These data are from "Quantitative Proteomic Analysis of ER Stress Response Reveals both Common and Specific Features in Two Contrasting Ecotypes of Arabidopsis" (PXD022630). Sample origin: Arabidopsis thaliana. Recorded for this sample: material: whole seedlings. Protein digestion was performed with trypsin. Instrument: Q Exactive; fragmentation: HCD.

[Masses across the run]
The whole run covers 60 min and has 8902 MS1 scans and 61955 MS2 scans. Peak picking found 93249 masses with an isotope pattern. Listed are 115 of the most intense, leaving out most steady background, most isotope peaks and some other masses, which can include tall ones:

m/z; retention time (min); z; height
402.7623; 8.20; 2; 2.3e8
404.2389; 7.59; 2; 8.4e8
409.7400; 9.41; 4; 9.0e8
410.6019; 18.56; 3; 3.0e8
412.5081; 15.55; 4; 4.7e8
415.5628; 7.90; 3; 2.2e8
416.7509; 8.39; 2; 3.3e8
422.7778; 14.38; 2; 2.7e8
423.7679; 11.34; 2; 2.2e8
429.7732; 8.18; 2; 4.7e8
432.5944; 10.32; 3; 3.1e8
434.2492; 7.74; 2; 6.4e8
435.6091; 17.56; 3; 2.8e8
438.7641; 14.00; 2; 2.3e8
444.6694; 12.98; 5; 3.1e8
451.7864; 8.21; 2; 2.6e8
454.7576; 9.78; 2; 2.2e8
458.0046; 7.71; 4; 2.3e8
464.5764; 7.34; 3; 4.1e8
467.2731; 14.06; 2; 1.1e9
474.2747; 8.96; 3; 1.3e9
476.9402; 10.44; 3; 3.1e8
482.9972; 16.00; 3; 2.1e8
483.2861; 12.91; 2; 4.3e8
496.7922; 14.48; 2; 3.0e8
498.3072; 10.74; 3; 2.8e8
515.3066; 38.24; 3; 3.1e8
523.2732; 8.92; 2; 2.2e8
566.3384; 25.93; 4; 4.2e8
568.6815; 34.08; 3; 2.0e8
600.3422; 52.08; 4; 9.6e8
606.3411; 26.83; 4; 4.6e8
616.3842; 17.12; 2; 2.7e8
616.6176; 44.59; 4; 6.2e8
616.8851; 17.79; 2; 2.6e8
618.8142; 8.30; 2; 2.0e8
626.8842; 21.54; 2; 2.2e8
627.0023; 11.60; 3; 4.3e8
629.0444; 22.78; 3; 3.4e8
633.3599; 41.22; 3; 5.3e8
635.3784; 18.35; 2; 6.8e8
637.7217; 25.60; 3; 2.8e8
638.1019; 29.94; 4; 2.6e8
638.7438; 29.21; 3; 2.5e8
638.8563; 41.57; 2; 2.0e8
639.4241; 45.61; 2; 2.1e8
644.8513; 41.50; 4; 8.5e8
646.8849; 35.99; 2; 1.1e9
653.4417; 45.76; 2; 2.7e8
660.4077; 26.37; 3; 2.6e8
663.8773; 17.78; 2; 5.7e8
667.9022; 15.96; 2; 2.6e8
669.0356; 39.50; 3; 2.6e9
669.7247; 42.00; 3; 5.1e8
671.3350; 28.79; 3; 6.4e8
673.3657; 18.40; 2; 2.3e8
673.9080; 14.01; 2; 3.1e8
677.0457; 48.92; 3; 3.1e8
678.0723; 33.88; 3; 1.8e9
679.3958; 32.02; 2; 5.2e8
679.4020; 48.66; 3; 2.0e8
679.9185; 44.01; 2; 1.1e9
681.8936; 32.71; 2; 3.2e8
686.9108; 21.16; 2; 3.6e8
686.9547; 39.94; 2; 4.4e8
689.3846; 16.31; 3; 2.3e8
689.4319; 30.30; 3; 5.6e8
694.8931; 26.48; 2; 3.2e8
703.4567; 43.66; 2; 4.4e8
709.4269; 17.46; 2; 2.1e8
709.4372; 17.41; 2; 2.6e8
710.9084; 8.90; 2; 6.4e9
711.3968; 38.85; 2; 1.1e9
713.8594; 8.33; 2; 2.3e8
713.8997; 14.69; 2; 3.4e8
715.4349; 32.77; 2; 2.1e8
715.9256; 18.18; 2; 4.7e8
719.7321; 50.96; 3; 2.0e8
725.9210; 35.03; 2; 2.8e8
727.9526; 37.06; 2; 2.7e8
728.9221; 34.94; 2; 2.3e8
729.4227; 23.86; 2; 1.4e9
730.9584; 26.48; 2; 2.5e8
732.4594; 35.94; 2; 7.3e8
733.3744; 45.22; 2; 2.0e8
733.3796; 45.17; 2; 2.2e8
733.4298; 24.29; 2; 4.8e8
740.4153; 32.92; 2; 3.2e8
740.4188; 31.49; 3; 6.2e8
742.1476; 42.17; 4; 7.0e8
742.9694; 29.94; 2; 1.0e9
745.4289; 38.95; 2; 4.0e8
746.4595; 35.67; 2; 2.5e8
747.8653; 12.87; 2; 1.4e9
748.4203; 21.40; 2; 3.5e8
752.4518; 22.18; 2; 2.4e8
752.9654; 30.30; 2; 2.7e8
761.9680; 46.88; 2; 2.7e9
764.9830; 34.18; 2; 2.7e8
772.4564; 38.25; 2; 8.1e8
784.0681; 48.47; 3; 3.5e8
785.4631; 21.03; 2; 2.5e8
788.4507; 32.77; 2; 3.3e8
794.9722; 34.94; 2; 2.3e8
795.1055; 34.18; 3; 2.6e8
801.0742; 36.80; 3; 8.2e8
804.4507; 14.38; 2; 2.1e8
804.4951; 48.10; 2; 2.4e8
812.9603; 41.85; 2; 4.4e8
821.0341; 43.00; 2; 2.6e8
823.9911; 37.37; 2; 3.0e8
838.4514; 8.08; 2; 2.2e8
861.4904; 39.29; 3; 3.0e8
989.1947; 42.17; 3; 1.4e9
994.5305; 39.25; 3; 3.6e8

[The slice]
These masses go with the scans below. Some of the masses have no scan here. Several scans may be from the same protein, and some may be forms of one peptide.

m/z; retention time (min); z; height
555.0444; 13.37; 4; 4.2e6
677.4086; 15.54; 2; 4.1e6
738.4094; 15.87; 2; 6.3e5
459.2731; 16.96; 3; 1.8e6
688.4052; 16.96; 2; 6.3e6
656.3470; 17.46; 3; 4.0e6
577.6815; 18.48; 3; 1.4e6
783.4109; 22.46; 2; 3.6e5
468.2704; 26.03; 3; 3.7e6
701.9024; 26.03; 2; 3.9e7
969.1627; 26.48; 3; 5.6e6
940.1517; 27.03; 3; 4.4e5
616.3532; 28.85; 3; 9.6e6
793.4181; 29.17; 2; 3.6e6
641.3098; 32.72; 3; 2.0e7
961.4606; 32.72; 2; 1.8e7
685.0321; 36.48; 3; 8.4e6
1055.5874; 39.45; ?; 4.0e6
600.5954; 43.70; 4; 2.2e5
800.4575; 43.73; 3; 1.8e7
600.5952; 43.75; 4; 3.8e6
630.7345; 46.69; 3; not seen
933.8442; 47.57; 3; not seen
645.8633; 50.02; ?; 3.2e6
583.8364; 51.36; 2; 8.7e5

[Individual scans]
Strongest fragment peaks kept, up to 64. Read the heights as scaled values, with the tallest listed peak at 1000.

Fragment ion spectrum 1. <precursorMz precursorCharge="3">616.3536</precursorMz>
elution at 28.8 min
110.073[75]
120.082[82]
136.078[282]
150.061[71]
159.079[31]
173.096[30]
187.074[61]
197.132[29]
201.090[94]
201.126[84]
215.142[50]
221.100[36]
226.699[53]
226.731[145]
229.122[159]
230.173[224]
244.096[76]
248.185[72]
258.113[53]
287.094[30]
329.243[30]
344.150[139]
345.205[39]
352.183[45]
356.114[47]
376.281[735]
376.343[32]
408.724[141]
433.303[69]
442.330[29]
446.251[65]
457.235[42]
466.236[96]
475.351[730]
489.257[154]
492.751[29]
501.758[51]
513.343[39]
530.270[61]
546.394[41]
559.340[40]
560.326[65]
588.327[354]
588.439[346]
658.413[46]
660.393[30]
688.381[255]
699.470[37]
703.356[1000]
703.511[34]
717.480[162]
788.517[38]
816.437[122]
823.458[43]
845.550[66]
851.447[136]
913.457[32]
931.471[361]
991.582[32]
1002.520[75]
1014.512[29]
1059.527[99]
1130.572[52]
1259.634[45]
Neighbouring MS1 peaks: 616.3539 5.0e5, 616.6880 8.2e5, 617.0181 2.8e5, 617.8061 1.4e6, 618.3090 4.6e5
Hits:
- (tmt)-DSGVDIDAGAELVK(tmt) 99%
Source protein: phosphoribosylformylglycinamidine cyclo-ligase (AN1_LOCUS15873, A0A654FFW4)
Peak identities:
159.079,internal DA-CO
173.096,internal AE-CO
187.074,internal DA
201.090,internal AE
201.126,internal DI-CO
229.122,internal DI
230.173,cleaved tag
244.096,internal DAG
258.113,internal GAE
344.150,internal DID
345.205,b1
376.281,y1
475.351,y2
489.257,b3
560.326,a4
588.327,b4
588.439,y3
699.470,y4-H2O
703.356,b5
717.480,y4
788.517,y5
816.437,b6
845.550,y6
913.457,b7-H2O
931.471,b7
1002.520,b8
1059.527,b9
1130.572,b10
1259.634,b11

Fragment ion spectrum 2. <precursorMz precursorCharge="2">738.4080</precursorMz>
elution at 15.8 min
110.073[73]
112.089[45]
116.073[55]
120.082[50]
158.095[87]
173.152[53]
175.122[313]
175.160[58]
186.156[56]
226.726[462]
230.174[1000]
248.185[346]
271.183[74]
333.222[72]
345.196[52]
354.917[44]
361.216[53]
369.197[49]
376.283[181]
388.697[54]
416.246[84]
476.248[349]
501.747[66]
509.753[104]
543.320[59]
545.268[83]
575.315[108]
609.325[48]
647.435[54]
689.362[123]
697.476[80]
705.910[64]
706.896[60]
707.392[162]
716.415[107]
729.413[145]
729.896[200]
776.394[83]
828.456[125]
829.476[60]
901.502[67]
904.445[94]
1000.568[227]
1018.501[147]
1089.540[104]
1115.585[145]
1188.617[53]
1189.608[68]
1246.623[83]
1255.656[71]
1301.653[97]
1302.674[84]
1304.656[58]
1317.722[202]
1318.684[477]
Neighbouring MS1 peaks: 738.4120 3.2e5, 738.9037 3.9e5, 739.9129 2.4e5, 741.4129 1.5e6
Hits:
- (tmt)-MDVNSQNAVLR 99%
Source protein: Protein MEI2-like 1 (ML1, Q8W4I9)
Peak identities:
112.089,Imm-R-NH3
158.095,y1-NH3
175.122,y1
230.174,cleaved tag
271.183,y2-NH3
333.222,a1
361.216,b1
476.248,b2
575.315,b3
689.362,b4
729.413,precursor-H2O^2
729.896,precursor-NH3^2
776.394,b5
901.502,y8
904.445,b6
1000.568,y9
1018.501,b7
1089.540,b8
1115.585,y10
1188.617,b9
1189.608,b9 13C

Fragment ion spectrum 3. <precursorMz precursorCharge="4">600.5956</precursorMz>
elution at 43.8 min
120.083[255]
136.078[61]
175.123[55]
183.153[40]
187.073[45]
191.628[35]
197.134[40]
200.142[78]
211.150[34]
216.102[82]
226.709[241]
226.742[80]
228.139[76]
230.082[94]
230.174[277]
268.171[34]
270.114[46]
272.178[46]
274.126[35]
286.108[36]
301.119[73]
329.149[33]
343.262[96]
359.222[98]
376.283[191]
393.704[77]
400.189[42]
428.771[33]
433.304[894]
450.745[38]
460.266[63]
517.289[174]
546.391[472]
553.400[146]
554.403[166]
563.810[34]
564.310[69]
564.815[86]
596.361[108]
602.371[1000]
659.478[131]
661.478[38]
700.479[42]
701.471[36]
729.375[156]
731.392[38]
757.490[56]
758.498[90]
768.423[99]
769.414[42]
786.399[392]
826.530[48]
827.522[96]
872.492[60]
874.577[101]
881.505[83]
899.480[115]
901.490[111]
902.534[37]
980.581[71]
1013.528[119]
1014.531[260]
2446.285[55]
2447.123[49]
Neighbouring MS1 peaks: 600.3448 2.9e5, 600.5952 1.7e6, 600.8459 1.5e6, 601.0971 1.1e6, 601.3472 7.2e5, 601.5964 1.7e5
Hits:
- (tmt)-ETGPDGLNIADNVSQLIGK(tmt) 99%
Source protein: Cysteine synthase, mitochondrial (OASC, Q43725)
Peak identities:
230.174,cleaved tag
270.114,internal GPD
301.119,internal ADN
329.149,internal DNV
359.222,b1
376.283,y1
400.189,internal DGLN
433.304,y2
460.266,b2
517.289,b3
546.391,y3
659.478,y4
729.375,b5
786.399,b6
874.577,y6
899.480,b7
1013.528,b8

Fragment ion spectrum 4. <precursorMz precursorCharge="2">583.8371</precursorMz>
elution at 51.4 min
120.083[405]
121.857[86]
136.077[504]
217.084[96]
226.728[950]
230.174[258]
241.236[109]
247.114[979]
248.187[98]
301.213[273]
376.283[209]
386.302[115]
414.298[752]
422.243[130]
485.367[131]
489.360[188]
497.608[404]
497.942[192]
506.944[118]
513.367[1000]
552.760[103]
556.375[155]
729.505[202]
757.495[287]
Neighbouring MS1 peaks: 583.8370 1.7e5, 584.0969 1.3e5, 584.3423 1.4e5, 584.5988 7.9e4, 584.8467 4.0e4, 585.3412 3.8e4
Hits:
- (tmt)-ALVPFYPM 99%
Source protein: Shikimate O-hydroxycinnamoyltransferase (HST, Q9FI78)
Peak identities:
120.083,Imm-F
136.077,Imm-Y
230.174,cleaved tag
247.114,y2
301.213,b1
386.302,a2
414.298,b2
485.367,a3
513.367,b3
729.505,a5
757.495,b5

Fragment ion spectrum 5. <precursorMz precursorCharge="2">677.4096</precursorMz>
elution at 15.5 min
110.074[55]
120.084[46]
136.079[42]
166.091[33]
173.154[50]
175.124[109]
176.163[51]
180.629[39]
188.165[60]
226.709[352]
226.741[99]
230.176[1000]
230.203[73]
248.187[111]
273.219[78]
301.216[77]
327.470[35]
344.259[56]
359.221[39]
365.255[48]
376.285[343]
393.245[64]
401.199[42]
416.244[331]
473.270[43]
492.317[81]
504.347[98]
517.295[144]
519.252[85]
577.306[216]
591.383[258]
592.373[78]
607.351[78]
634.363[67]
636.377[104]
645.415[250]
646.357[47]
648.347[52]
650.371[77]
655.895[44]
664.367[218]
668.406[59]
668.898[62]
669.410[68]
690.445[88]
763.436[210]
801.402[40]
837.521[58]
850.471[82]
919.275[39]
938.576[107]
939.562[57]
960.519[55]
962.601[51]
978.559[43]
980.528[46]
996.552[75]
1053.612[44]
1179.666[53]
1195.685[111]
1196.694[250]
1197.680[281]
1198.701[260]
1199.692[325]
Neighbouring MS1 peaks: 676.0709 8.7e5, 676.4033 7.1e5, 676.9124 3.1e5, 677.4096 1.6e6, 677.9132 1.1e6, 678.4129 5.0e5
Hits:
- (tmt)-AN(deam)TFVSQK(tmt) 90%
Source protein: Malate dehydrogenase, chloroplastic (At3g47520, Q9SN86)
Peak identities:
120.084,Imm-F
230.176,cleaved tag
273.219,a1
301.216,b1
376.285,y1
416.244,b2
504.347,y2
517.295,b3
591.383,y3
636.377,a4
646.357,b4-H2O
664.367,b4
668.406,precursor-H2O^2
668.898,precursor-NH3^2
669.410,precursor-NH3^2 13C
690.445,y4
763.436,b5
837.521,y5
850.471,b6
938.576,y6
960.519,b7-H2O
1053.612,y7

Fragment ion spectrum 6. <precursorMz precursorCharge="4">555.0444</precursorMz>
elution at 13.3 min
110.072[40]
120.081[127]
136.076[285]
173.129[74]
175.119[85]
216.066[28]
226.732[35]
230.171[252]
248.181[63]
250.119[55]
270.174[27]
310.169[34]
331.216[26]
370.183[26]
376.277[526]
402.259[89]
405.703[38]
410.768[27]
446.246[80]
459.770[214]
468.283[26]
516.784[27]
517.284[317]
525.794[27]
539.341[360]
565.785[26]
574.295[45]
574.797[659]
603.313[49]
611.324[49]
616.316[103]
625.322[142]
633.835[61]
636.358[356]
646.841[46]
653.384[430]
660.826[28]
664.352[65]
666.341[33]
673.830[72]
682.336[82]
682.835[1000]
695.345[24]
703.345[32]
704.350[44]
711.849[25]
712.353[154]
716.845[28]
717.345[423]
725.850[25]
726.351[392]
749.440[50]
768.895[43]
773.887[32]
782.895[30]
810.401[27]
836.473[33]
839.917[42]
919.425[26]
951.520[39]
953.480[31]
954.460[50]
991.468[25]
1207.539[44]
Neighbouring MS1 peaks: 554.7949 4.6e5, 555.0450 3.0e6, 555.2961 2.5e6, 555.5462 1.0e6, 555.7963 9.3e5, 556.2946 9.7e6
Hits:
- (tmt)-TDK(tmt)DDDTDSLNYK(tmt) 90%
Source protein: phosphoribosylformylglycinamidine cyclo-ligase (AN1_LOCUS15873, A0A654FFW4)
Peak identities:
136.076,Imm-Y
230.171,cleaved tag
270.174,y2^2
331.216,b1
376.277,y1
402.259,b3^2
446.246,b2
459.770,b4^2
517.284,b5^2
539.341,y2
574.797,b6^2
616.316,b7-H2O^2
625.322,b7^2
636.358,y3-NH3
653.384,y3
673.830,b8-H2O^2
682.835,b8^2
703.345,internal DK(tmt)DD
717.345,b9-H2O^2
726.351,b9^2
749.440,y4-NH3
773.887,b10-H2O^2
782.895,b10^2
836.473,y5-NH3
839.917,b11^2

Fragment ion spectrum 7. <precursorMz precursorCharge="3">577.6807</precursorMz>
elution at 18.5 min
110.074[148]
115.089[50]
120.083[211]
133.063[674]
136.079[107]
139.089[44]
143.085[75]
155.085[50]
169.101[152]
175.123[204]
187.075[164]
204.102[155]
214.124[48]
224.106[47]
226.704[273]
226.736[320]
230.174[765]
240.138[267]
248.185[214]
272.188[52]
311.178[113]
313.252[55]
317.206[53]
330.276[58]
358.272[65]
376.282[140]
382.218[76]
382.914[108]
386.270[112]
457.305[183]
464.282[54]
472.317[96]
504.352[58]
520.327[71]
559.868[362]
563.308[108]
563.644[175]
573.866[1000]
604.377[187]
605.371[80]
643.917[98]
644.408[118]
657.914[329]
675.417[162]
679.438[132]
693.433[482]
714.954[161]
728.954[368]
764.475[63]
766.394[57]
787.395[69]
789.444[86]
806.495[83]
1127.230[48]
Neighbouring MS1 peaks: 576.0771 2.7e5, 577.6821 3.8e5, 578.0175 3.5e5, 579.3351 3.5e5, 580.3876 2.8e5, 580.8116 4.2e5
Hits:
- (tmt)-GVAFANK(tmt)PAAAAAN 99%
Source protein: Malate dehydrogenase, chloroplastic (At3g47520, Q9SN86)
Peak identities:
115.089,internal AA-CO
120.083,Imm-F
133.063,y1
143.085,internal AA
169.101,internal PA
187.075,y2-NH3
204.102,y2
214.124,internal AAA
230.174,cleaved tag
240.138,internal PAA
311.178,internal PAAA
358.272,a2
382.218,internal PAAAA
386.270,b2
457.305,b3
472.317,internal NK(tmt)
573.866,b7^2
604.377,b4
605.371,b4 13C
657.914,b9^2
675.417,b5
693.433,b10^2
728.954,b11^2
764.475,b12^2

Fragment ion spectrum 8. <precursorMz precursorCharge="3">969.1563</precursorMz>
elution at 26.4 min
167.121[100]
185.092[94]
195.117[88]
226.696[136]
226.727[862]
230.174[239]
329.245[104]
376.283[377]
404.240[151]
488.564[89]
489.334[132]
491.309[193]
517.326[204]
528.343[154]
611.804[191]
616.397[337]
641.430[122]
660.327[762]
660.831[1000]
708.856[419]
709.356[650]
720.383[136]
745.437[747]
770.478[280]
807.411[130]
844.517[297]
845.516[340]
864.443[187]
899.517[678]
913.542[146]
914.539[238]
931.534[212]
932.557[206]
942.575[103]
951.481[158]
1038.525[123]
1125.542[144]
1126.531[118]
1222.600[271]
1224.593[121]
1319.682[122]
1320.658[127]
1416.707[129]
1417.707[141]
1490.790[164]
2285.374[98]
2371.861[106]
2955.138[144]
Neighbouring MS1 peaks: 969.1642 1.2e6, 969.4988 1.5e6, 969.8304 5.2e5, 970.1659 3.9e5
Hits:
- (tmt)-SSLVEVSIGGESDPPPSSSGSGGDDK(tmt) 99%
Source protein: Plastid-lipid-associated protein 6, chloroplastic (PAP6, Q9LW57)
Peak identities:
167.121,internal PP-CO
185.092,internal PS
195.117,internal PP
230.174,cleaved tag
376.283,y1
404.240,b2
489.334,a3
491.309,y2
517.326,b3
611.804,y11^2
616.397,b4
660.327,y12^2
660.831,y12^2 13C
708.856,y13^2
709.356,y13^2 13C
720.383,y5
745.437,b5
807.411,y6
844.517,b6
864.443,y7
913.542,b7-H2O
931.534,b7
951.481,y8
1038.525,y9
1125.542,y10
1126.531,y10 13C
1222.600,y11
1416.707,y13
1417.707,y13 13C

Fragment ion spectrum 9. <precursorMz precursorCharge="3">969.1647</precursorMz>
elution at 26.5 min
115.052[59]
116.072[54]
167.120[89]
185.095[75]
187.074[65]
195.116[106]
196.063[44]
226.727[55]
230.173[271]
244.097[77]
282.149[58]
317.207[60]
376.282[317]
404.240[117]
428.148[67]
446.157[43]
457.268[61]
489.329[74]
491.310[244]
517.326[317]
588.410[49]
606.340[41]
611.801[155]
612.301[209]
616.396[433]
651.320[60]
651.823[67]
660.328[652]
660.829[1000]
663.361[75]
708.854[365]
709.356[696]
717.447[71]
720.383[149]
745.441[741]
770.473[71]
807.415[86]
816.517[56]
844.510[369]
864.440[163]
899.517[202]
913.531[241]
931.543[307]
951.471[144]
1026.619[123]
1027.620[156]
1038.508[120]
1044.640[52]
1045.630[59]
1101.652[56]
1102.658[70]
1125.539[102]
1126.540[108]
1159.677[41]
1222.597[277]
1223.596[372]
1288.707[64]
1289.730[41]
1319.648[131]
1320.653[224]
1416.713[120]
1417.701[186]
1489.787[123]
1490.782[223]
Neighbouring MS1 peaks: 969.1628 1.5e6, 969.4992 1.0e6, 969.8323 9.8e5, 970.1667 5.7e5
The same precursor as scan 8 and at about the same time. Recurring here: that scan's y8, y9, y10, y11, y11^2, y12^2, y13 and y13^2.
Hits:
- (tmt)-SSLVEVSIGGESDPPPSSSGSGGDDK(tmt) 99%
Source protein: Plastid-lipid-associated protein 6, chloroplastic (PAP6, Q9LW57)
Peak identities:
115.052,internal GG
167.120,internal PP-CO
185.095,internal PS
187.074,internal GE
195.116,internal PP
230.173,cleaved tag
244.097,internal GGE
282.149,internal PPS
317.207,b1
376.282,y1
404.240,b2
489.329,a3
491.310,y2
517.326,b3
606.340,y3
611.801,y11^2
612.301,y11^2 13C
616.396,b4
651.320,y12-H2O^2
651.823,y12-H2O^2 13C
660.328,y12^2
660.829,y12^2 13C
663.361,y4
708.854,y13^2
717.447,a5
720.383,y5
745.441,b5
807.415,y6
816.517,a6
844.510,b6
864.440,y7
913.531,b7-H2O
931.543,b7
951.471,y8
1026.619,b8-H2O
1027.620,b8-H2O 13C
1038.508,y9
1044.640,b8
1045.630,b8 13C
1101.652,b9
1102.658,b9 13C
1125.539,y10
1126.540,y10 13C
1222.597,y11
1223.596,y11 13C
1319.648,y12
1416.713,y13
1417.701,y13 13C
1489.787,b13

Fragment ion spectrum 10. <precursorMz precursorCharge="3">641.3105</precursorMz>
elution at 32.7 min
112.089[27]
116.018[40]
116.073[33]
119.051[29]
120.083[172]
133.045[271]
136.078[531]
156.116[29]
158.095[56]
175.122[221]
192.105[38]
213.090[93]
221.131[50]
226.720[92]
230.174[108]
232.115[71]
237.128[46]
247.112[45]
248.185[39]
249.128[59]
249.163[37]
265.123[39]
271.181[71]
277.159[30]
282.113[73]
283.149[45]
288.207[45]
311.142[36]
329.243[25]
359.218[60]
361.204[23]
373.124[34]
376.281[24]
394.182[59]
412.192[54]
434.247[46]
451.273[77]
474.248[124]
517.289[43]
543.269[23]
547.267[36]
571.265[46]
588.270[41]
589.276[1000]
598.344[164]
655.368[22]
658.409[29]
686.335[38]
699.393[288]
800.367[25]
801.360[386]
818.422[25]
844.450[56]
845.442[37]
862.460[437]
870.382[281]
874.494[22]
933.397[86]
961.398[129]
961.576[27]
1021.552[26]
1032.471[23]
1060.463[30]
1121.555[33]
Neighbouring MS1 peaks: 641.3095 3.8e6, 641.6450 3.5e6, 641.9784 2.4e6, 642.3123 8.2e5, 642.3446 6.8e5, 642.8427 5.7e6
Hits:
- (tmt)-EDDPDC(cam)VYTFYLR 99%
Source protein: PLAT domain-containing protein 1 (PLAT1, O65660)
Peak identities:
112.089,Imm-R-NH3
120.083,Imm-F
133.045,Imm-C(cam)
136.078,Imm-Y
158.095,y1-NH3
175.122,y1
213.090,internal DP
221.131,internal TF-CO
230.174,cleaved tag
237.128,internal YT-CO
247.112,internal YT-H2O
249.128,internal TF
249.163,internal YL-CO
265.123,internal YT
271.181,y2-NH3
277.159,internal YL
283.149,internal FY-CO
288.207,y2
311.142,internal FY
359.218,b1
373.124,internal PDC(cam)
394.182,internal YTF-H2O
412.192,internal YTF
434.247,y3-NH3
451.273,y3
474.248,b2
571.265,b3-H2O
589.276,b3
598.344,y4
686.335,b4
699.393,y5
801.360,b5
844.450,y6-H2O
845.442,y6-H2O 13C
862.460,y6
933.397,a6
961.398,b6
1032.471,a7
1060.463,b7
1121.555,y8

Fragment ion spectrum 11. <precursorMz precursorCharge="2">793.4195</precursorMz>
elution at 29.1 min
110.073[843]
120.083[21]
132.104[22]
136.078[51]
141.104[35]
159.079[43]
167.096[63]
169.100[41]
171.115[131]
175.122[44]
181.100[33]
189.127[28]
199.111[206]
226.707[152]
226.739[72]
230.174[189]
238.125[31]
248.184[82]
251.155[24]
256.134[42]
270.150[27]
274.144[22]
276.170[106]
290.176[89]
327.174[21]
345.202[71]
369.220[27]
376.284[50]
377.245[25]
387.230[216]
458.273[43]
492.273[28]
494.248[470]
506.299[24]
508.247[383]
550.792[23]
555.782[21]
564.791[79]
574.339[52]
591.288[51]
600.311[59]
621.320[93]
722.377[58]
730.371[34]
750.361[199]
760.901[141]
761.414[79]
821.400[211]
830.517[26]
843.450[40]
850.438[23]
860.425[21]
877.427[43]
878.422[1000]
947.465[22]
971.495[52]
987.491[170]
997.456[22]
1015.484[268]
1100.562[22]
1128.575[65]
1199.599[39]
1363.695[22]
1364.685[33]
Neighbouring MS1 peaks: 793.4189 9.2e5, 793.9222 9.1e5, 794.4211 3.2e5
Hits:
- (tmt)-DFEEAGHLAPTGL 99%
Source protein: Profilin-2 (PRF2, Q42418)
Peak identities:
110.073,Imm-H
120.083,Imm-F
132.104,y1
141.104,internal AP-CO
159.079,internal TG
169.100,internal AP
171.115,y2-H2O
181.100,internal PT-H2O
189.127,y2
199.111,internal PT
230.174,cleaved tag
238.125,internal PTG-H2O
251.155,internal HL
256.134,internal PTG
270.150,internal APT
290.176,y3
327.174,internal APTG
345.202,b1
369.220,y4-H2O
387.230,y4
458.273,y5
492.273,b2
508.247,b7^2
555.782,b8-H2O^2
564.791,b8^2
600.311,b9^2
621.320,b3
722.377,a4
750.361,b4
821.400,b5
850.438,a6
878.422,b6
987.491,a7
1015.484,b7
1100.562,a8
1128.575,b8
1199.599,b9

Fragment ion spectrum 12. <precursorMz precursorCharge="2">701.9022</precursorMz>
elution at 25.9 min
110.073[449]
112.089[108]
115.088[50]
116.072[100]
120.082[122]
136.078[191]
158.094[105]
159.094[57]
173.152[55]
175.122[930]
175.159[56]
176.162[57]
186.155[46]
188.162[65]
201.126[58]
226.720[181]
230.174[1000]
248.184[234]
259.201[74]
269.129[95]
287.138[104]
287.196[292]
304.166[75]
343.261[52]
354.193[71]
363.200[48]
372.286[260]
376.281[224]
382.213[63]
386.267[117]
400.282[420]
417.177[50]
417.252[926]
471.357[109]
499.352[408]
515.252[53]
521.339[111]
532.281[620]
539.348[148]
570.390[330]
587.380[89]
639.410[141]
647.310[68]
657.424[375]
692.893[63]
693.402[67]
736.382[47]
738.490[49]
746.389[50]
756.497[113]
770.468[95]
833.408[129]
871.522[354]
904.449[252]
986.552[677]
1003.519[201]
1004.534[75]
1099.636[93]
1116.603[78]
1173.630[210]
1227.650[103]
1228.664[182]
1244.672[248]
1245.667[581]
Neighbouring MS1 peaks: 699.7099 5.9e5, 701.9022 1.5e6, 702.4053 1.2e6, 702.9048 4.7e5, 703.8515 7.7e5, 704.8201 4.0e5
Hits:
- (tmt)-GLVASVDDLER 99%
Source protein: Plastid-lipid-associated protein 6, chloroplastic (PAP6, Q9LW57)
Peak identities:
112.089,Imm-R-NH3
158.094,y1-NH3
175.122,y1
230.174,cleaved tag
259.201,a1
287.138,y2-NH3
287.196,b1
304.166,y2
372.286,a2
400.282,b2
417.252,y3
471.357,a3
499.352,b3
515.252,y4-NH3
532.281,y4
570.390,b4
639.410,b5-H2O
647.310,y5
657.424,b5
692.893,precursor-H2O^2
693.402,precursor-H2O^2 13C
738.490,b6-H2O
756.497,b6
833.408,y7
871.522,b7
904.449,y8
986.552,b8
1003.519,y9
1004.534,y9 13C
1099.636,b9
1116.603,y10

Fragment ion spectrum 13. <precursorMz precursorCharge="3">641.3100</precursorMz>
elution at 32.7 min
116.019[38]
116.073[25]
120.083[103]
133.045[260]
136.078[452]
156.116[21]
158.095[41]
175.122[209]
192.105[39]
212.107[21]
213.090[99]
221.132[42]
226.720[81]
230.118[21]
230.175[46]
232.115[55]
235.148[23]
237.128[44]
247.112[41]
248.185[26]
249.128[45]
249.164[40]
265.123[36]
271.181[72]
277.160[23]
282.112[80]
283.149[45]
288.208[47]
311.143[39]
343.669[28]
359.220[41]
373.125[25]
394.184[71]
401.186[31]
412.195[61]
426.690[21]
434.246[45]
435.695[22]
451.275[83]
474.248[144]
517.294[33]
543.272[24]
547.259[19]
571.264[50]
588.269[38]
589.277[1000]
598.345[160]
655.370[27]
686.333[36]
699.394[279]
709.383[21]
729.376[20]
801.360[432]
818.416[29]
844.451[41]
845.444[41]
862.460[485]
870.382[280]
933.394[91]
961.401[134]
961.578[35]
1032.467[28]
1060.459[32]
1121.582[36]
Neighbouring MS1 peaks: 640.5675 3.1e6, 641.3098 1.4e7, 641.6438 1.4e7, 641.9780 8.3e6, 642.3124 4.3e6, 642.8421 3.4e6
Same precursor as scan 10 and at about the same time. The peaks in common include that scan's b6, b7, y1, y2, y3, y4, y5 and y6.
Hits:
- (tmt)-EDDPDC(cam)VYTFYLR 99%
Source protein: PLAT domain-containing protein 1 (PLAT1, O65660)
Peak identities:
120.083,Imm-F
133.045,Imm-C(cam)
136.078,Imm-Y
158.095,y1-NH3
175.122,y1
213.090,internal DP
221.132,internal TF-CO
230.175,cleaved tag
237.128,internal YT-CO
247.112,internal YT-H2O
249.128,internal TF
249.164,internal YL-CO
265.123,internal YT
271.181,y2-NH3
277.160,internal YL
283.149,internal FY-CO
288.208,y2
311.143,internal FY
359.220,b1
373.125,internal PDC(cam)
394.184,internal YTF-H2O
412.195,internal YTF
434.246,y3-NH3
451.275,y3
474.248,b2
571.264,b3-H2O
589.277,b3
598.345,y4
686.333,b4
699.394,y5
801.360,b5
844.451,y6-H2O
845.444,y6-H2O 13C
862.460,y6
933.394,a6
961.401,b6
1032.467,a7
1060.459,b7

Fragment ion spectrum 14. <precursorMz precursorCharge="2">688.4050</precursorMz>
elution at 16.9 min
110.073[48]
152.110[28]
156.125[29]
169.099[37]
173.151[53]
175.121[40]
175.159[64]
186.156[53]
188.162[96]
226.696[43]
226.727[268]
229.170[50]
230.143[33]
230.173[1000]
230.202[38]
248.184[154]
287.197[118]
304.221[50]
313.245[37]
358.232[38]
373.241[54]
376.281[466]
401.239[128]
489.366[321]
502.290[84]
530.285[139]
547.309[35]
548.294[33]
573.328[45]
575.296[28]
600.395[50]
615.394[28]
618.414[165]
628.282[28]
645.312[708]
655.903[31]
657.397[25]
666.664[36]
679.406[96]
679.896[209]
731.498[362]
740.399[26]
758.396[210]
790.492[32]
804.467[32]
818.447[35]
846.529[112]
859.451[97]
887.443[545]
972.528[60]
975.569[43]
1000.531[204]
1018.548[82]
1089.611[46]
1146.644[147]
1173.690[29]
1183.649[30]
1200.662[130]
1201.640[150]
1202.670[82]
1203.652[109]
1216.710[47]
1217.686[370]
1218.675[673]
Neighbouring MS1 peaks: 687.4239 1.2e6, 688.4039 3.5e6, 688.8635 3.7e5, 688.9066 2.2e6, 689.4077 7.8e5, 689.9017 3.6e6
Hits:
- (tmt)-GNEDLELK(tmt) 99%
Source protein: Protease Do-like 8, chloroplastic (DEGP8, Q9LU10)
Peak identities:
230.173,cleaved tag
287.197,b1
373.241,a2
376.281,y1
401.239,b2
489.366,y2
502.290,a3
530.285,b3
600.395,y3-H2O
618.414,y3
628.282,b4-NH3
645.312,b4
679.406,precursor-H2O^2
679.896,precursor-NH3^2
731.498,y4
758.396,b5
846.529,y5
859.451,a6
887.443,b6
972.528,a7
975.569,y6
1000.531,b7
1089.611,y7

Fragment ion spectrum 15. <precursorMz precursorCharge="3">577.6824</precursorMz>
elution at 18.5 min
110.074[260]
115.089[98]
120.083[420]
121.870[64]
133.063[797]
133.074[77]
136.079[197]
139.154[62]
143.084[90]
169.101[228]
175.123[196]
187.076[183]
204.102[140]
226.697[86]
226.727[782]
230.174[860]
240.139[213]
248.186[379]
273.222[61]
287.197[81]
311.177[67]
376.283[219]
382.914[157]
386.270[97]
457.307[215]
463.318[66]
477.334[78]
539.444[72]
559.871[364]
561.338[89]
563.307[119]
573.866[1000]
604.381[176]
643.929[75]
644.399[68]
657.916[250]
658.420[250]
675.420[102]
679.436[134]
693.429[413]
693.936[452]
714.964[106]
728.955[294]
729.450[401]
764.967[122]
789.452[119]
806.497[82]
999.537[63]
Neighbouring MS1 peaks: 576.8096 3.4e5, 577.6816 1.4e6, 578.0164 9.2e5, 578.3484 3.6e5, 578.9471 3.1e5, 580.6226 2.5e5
The same precursor as scan 7 and at about the same time. Recurring here: that scan's b4, b5, b7^2, b9^2, b10^2, b11^2, y1 and y2.
Hits:
- (tmt)-GVAFANK(tmt)PAAAAAN 99%
Source protein: Malate dehydrogenase, chloroplastic (At3g47520, Q9SN86)
Peak identities:
120.083,Imm-F
133.063,y1
187.076,y2-NH3
204.102,y2
230.174,cleaved tag
240.139,internal PAA
287.197,b1
311.177,internal PAAA
386.270,b2
457.307,b3
573.866,b7^2
604.381,b4
657.916,b9^2
658.420,b9^2 13C
675.420,b5
693.429,b10^2
693.936,b10^2 13C
728.955,b11^2
729.450,b11^2 13C
789.452,b6

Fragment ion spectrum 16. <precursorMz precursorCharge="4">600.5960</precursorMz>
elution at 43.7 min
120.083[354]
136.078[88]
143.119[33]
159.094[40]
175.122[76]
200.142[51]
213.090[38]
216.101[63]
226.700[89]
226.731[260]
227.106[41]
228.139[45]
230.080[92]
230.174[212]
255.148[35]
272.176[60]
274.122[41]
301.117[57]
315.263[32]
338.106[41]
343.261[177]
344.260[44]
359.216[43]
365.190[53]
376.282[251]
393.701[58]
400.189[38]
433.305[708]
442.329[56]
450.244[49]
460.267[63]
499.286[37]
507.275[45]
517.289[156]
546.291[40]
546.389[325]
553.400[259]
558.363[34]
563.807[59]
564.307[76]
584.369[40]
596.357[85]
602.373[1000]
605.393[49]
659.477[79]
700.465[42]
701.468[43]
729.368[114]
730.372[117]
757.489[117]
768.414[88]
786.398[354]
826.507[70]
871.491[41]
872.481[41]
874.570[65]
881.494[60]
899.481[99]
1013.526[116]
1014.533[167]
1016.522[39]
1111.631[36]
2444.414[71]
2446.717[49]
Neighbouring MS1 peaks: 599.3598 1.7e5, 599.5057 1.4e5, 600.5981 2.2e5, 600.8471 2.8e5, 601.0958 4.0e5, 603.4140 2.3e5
Same precursor as scan 3 and at about the same time. Shared peaks include scan 3's b6, b7, b8, y1, y2, y3, y4 and y6.
Hits:
- (tmt)-ETGPDGLNIADNVSQLIGK(tmt) 99%
Source protein: Cysteine synthase, mitochondrial (OASC, Q43725)
Peak identities:
230.174,cleaved tag
301.117,internal ADN
359.216,b1
376.282,y1
400.189,internal DGLN
433.305,y2
460.267,b2
499.286,b3-H2O
517.289,b3
546.389,y3
659.477,y4
729.368,b5
786.398,b6
871.491,a7
872.481,a7 13C
874.570,y6
899.481,b7
1013.526,b8

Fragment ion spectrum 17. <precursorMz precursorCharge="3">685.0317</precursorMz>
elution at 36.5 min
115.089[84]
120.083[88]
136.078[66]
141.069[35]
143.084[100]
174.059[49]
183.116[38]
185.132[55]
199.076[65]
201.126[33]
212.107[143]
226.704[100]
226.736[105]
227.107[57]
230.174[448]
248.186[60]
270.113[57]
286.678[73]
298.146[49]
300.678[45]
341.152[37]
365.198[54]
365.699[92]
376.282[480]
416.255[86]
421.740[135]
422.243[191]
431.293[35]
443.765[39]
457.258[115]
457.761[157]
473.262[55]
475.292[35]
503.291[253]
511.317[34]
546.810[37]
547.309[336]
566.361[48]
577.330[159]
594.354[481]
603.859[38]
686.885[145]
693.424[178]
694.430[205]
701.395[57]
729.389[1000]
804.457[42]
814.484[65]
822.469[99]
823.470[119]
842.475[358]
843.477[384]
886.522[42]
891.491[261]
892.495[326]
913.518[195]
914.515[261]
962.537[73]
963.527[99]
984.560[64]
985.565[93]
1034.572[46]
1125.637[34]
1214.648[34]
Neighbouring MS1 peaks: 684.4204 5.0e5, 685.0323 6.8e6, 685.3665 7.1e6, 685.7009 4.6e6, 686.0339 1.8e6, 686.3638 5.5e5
Hits:
- (tmt)-NGTVGAGGAAGSSDDSSGK(tmt) 50%
Source protein: C2 domain-containing protein (AXX17_At3g03780, A0A178VE00), if the peptide is right
Peak identities:
230.174,cleaved tag
376.282,y1
416.255,y2-NH3
503.291,y3-NH3
729.389,b6
843.477,b8
886.522,a9
914.515,b9
985.565,b10

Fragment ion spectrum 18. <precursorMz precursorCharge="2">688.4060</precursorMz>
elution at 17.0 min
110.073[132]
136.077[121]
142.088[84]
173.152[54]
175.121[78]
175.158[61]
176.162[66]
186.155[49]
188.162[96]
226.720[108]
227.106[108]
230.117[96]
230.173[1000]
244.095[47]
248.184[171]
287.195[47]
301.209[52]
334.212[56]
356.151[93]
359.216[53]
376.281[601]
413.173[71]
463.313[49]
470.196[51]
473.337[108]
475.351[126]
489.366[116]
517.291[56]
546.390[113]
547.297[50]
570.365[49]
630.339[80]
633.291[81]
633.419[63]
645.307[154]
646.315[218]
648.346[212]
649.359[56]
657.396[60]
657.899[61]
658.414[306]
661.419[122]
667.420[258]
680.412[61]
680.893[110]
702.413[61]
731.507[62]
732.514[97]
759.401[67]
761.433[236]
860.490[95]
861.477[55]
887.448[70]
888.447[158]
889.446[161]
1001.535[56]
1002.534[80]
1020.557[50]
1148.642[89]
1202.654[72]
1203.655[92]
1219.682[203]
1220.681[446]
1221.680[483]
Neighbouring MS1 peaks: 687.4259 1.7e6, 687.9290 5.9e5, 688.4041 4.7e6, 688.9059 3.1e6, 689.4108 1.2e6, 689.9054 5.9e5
Same precursor as scan 14 and at about the same time. The peaks in common include that scan's b1, b4, b6, y1, y2 and y4.
Hits:
- (tmt)-GNEDLELK(tmt) 90%
Source protein: Protease Do-like 8, chloroplastic (DEGP8, Q9LU10)
Peak identities:
230.173,cleaved tag
287.195,b1
376.281,y1
489.366,y2
645.307,b4
731.507,y4
887.448,b6

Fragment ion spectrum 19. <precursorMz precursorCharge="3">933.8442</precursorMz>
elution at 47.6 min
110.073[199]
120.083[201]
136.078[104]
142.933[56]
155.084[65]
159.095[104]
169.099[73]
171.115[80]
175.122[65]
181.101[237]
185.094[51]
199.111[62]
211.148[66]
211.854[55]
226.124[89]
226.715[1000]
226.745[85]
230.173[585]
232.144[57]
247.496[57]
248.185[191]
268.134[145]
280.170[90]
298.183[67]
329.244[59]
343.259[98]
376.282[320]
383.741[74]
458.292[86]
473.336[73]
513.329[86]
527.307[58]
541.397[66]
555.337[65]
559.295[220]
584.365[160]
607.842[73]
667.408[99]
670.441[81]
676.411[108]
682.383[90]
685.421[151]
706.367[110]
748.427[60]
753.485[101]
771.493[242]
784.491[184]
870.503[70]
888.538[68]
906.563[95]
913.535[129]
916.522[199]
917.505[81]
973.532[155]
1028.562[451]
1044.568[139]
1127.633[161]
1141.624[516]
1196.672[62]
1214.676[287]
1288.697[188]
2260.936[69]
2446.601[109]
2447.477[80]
Hits:
- (tmt)-PSVATVEDVSPTVFPAGPLFPTEGR 99%
Source protein: Protease Do-like 8, chloroplastic (DEGP8, Q9LU10)
Peak identities:
120.083,Imm-F
155.084,internal GP
169.099,internal PA
171.115,internal VA
175.122,y1
181.101,y3^2
185.094,internal SP
199.111,internal PT
211.148,internal PL
226.124,internal PAG
230.173,cleaved tag
232.144,y2
280.170,internal PTV-H2O
298.183,internal PTV
513.329,b3
559.295,y5
584.365,b4
667.408,b5-H2O
685.421,b5
706.367,y6
784.491,b6
913.535,b7
916.522,y8
973.532,y9
1028.562,b8
1044.568,y10
1127.633,b9
1141.624,y11
1196.672,b10-H2O
1214.676,b10
1288.697,y12

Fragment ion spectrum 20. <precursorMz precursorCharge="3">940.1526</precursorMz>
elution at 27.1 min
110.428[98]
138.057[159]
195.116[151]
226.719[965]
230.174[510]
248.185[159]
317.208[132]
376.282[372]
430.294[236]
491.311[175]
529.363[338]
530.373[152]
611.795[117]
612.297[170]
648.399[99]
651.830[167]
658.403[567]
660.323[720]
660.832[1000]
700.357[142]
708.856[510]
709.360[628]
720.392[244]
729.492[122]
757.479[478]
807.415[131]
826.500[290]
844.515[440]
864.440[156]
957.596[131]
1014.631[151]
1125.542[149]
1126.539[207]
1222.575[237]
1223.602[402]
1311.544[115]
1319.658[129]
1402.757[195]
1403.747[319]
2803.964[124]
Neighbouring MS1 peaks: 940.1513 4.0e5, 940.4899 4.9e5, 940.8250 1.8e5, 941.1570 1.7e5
Relative to scan 8, the neutral mass is about 87.01 Da lighter. Recurring here: that scan's y5, y6, y7, y10, y11, y11^2, y12^2 and y13^2. Shifted by that mass: that scan's b7 to 844.515 (b6 here).
Hits:
- (tmt)-SLVEVSIGGESDPPPSSSGSGGDDK(tmt) 99%
Source protein: Plastid-lipid-associated protein 6, chloroplastic (PAP6, Q9LW57)
Peak identities:
195.116,internal PP
230.174,cleaved tag
317.208,b1
376.282,y1
430.294,b2
491.311,y2
529.363,b3
530.373,b3 13C
611.795,y11^2
612.297,y11^2 13C
658.403,b4
660.323,y12^2
660.832,y12^2 13C
708.856,y13^2
709.360,y13^2 13C
720.392,y5
729.492,a5
757.479,b5
807.415,y6
826.500,b6-H2O
844.515,b6
864.440,y7
957.596,b7
1014.631,b8
1125.542,y10
1126.539,y10 13C
1222.575,y11
1319.658,y12
1402.757,b12
1403.747,b12 13C

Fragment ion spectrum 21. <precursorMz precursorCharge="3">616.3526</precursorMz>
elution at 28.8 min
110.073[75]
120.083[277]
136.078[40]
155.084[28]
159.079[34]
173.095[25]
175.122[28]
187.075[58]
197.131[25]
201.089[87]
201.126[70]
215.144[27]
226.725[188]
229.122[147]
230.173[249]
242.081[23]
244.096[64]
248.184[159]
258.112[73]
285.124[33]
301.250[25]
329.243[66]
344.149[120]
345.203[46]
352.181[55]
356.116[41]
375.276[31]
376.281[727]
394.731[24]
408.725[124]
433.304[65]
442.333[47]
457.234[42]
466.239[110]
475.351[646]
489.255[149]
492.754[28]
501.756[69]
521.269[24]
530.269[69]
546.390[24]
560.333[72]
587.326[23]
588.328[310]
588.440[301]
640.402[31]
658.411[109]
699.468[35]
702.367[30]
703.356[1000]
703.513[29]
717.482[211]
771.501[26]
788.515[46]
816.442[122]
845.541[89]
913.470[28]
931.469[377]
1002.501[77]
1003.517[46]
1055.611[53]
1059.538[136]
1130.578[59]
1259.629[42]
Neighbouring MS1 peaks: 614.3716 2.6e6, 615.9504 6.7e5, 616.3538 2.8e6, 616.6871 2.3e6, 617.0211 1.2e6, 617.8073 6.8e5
The same precursor as scan 1 and at about the same time. The peaks in common include scan 1's b9, b10, y1, y2, y3, y4, y5 and y6.
Hits:
- (tmt)-DSGVDIDAGAELVK(tmt) 99%
Source protein: phosphoribosylformylglycinamidine cyclo-ligase (AN1_LOCUS15873, A0A654FFW4)
Peak identities:
159.079,internal DA-CO
173.095,internal AE-CO
187.075,internal DA
201.089,internal AE
201.126,internal DI-CO
229.122,internal DI
230.173,cleaved tag
244.096,internal DAG
258.112,internal GAE
344.149,internal DID
345.203,b1
376.281,y1
475.351,y2
489.255,b3
560.333,a4
588.328,b4
588.440,y3
699.468,y4-H2O
703.356,b5
717.482,y4
771.501,y5-NH3
788.515,y5
816.442,b6
845.541,y6
913.470,b7-H2O
931.469,b7
1002.501,b8
1003.517,b8 13C
1059.538,b9
1130.578,b10

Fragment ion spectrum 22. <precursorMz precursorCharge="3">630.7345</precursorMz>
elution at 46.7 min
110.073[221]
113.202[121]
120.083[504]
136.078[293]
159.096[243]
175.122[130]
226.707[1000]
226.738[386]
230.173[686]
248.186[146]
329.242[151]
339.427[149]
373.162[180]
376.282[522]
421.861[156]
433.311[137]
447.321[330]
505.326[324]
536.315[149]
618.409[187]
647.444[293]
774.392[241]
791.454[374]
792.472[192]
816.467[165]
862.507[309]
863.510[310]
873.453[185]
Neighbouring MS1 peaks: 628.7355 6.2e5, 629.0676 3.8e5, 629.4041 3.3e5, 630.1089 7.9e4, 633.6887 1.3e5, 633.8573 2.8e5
Hits: unknown

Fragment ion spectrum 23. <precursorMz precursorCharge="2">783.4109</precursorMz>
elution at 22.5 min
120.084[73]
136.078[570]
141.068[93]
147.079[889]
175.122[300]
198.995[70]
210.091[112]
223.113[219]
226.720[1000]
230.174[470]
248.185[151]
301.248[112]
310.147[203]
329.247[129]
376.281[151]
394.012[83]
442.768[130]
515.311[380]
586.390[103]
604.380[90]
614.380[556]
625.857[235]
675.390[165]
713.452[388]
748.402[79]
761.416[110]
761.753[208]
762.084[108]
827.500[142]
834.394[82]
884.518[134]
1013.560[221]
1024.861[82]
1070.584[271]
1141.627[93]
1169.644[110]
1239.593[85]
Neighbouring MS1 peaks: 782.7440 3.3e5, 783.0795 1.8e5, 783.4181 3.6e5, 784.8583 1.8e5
Hits:
- (tmt)-VGEVVNGEGVSYQ 99%
Source protein: phosphoribosylformylglycinamidine cyclo-ligase (AN1_LOCUS15873, A0A654FFW4)
Peak identities:
136.078,Imm-Y
147.079,y1
230.174,cleaved tag
301.248,a1
310.147,y2
329.247,b1
515.311,b3
586.390,a4
614.380,b4
713.452,b5
827.500,b6
884.518,b7
1013.560,b8
1070.584,b9
1169.644,b10

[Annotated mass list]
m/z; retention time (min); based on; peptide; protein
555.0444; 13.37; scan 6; (tmt)-TDK(tmt)DDDTDSLNYK(tmt); phosphoribosylformylglycinamidine cyclo-ligase (A0A654FFW4)
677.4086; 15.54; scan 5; (tmt)-AN(deam)TFVSQK(tmt); At3g47520
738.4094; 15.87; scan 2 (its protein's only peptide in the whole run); (tmt)-MDVNSQNAVLR; ML1 (rests on one peptide)
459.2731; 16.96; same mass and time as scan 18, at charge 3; (tmt)-GNEDLELK(tmt); DEGP8
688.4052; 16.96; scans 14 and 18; (tmt)-GNEDLELK(tmt); DEGP8
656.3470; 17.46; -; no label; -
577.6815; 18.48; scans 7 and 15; (tmt)-GVAFANK(tmt)PAAAAAN; At3g47520
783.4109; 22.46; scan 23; (tmt)-VGEVVNGEGVSYQ; phosphoribosylformylglycinamidine cyclo-ligase (A0A654FFW4)
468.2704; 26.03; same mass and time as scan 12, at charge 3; (tmt)-GLVASVDDLER; PAP6
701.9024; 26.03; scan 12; (tmt)-GLVASVDDLER; PAP6
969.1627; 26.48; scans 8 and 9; (tmt)-SSLVEVSIGGESDPPPSSSGSGGDDK(tmt); PAP6
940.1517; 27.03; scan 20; (tmt)-SLVEVSIGGESDPPPSSSGSGGDDK(tmt); PAP6
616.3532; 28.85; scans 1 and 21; (tmt)-DSGVDIDAGAELVK(tmt); phosphoribosylformylglycinamidine cyclo-ligase (A0A654FFW4)
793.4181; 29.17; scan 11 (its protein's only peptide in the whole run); (tmt)-DFEEAGHLAPTGL; PRF2 (rests on one peptide)
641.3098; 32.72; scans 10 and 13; (tmt)-EDDPDC(cam)VYTFYLR; PLAT1
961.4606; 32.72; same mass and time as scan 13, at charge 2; (tmt)-EDDPDC(cam)VYTFYLR; PLAT1
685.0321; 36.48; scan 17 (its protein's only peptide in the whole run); (tmt)-NGTVGAGGAAGSSDDSSGK(tmt) (only a guess); C2 domain-containing protein (A0A178VE00), if the peptide is right (rests on one peptide)
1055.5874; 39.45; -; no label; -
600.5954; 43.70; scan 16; (tmt)-ETGPDGLNIADNVSQLIGK(tmt); OASC
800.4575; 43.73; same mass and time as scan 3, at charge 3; (tmt)-ETGPDGLNIADNVSQLIGK(tmt); OASC
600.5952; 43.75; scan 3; (tmt)-ETGPDGLNIADNVSQLIGK(tmt); OASC
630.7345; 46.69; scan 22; no label; -
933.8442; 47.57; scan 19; (tmt)-PSVATVEDVSPTVFPAGPLFPTEGR; DEGP8
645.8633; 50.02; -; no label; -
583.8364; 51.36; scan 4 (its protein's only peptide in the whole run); (tmt)-ALVPFYPM; HST (rests on one peptide)

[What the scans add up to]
- Scans 1, 6, 21 and 23: 3 peptides of phosphoribosylformylglycinamidine cyclo-ligase (AN1_LOCUS15873, A0A654FFW4). These scans cover residues 57-83 and 377-389 of its 389 residues.
- Scans 5, 7 and 15: 2 peptides of Malate dehydrogenase, chloroplastic (At3g47520, Q9SN86). These scans cover residues 235-242 and 390-403 of its 403 residues.
- Scans 8, 9, 12 and 20: 3 peptides of Plastid-lipid-associated protein 6, chloroplastic (PAP6, Q9LW57). These scans cover residues 57-82 and 101-111 of its 284 residues.
- Scans 14, 18 and 19: 2 peptides of Protease Do-like 8, chloroplastic (DEGP8, Q9LU10). These scans cover residues 94-118 and 433-440 of its 448 residues.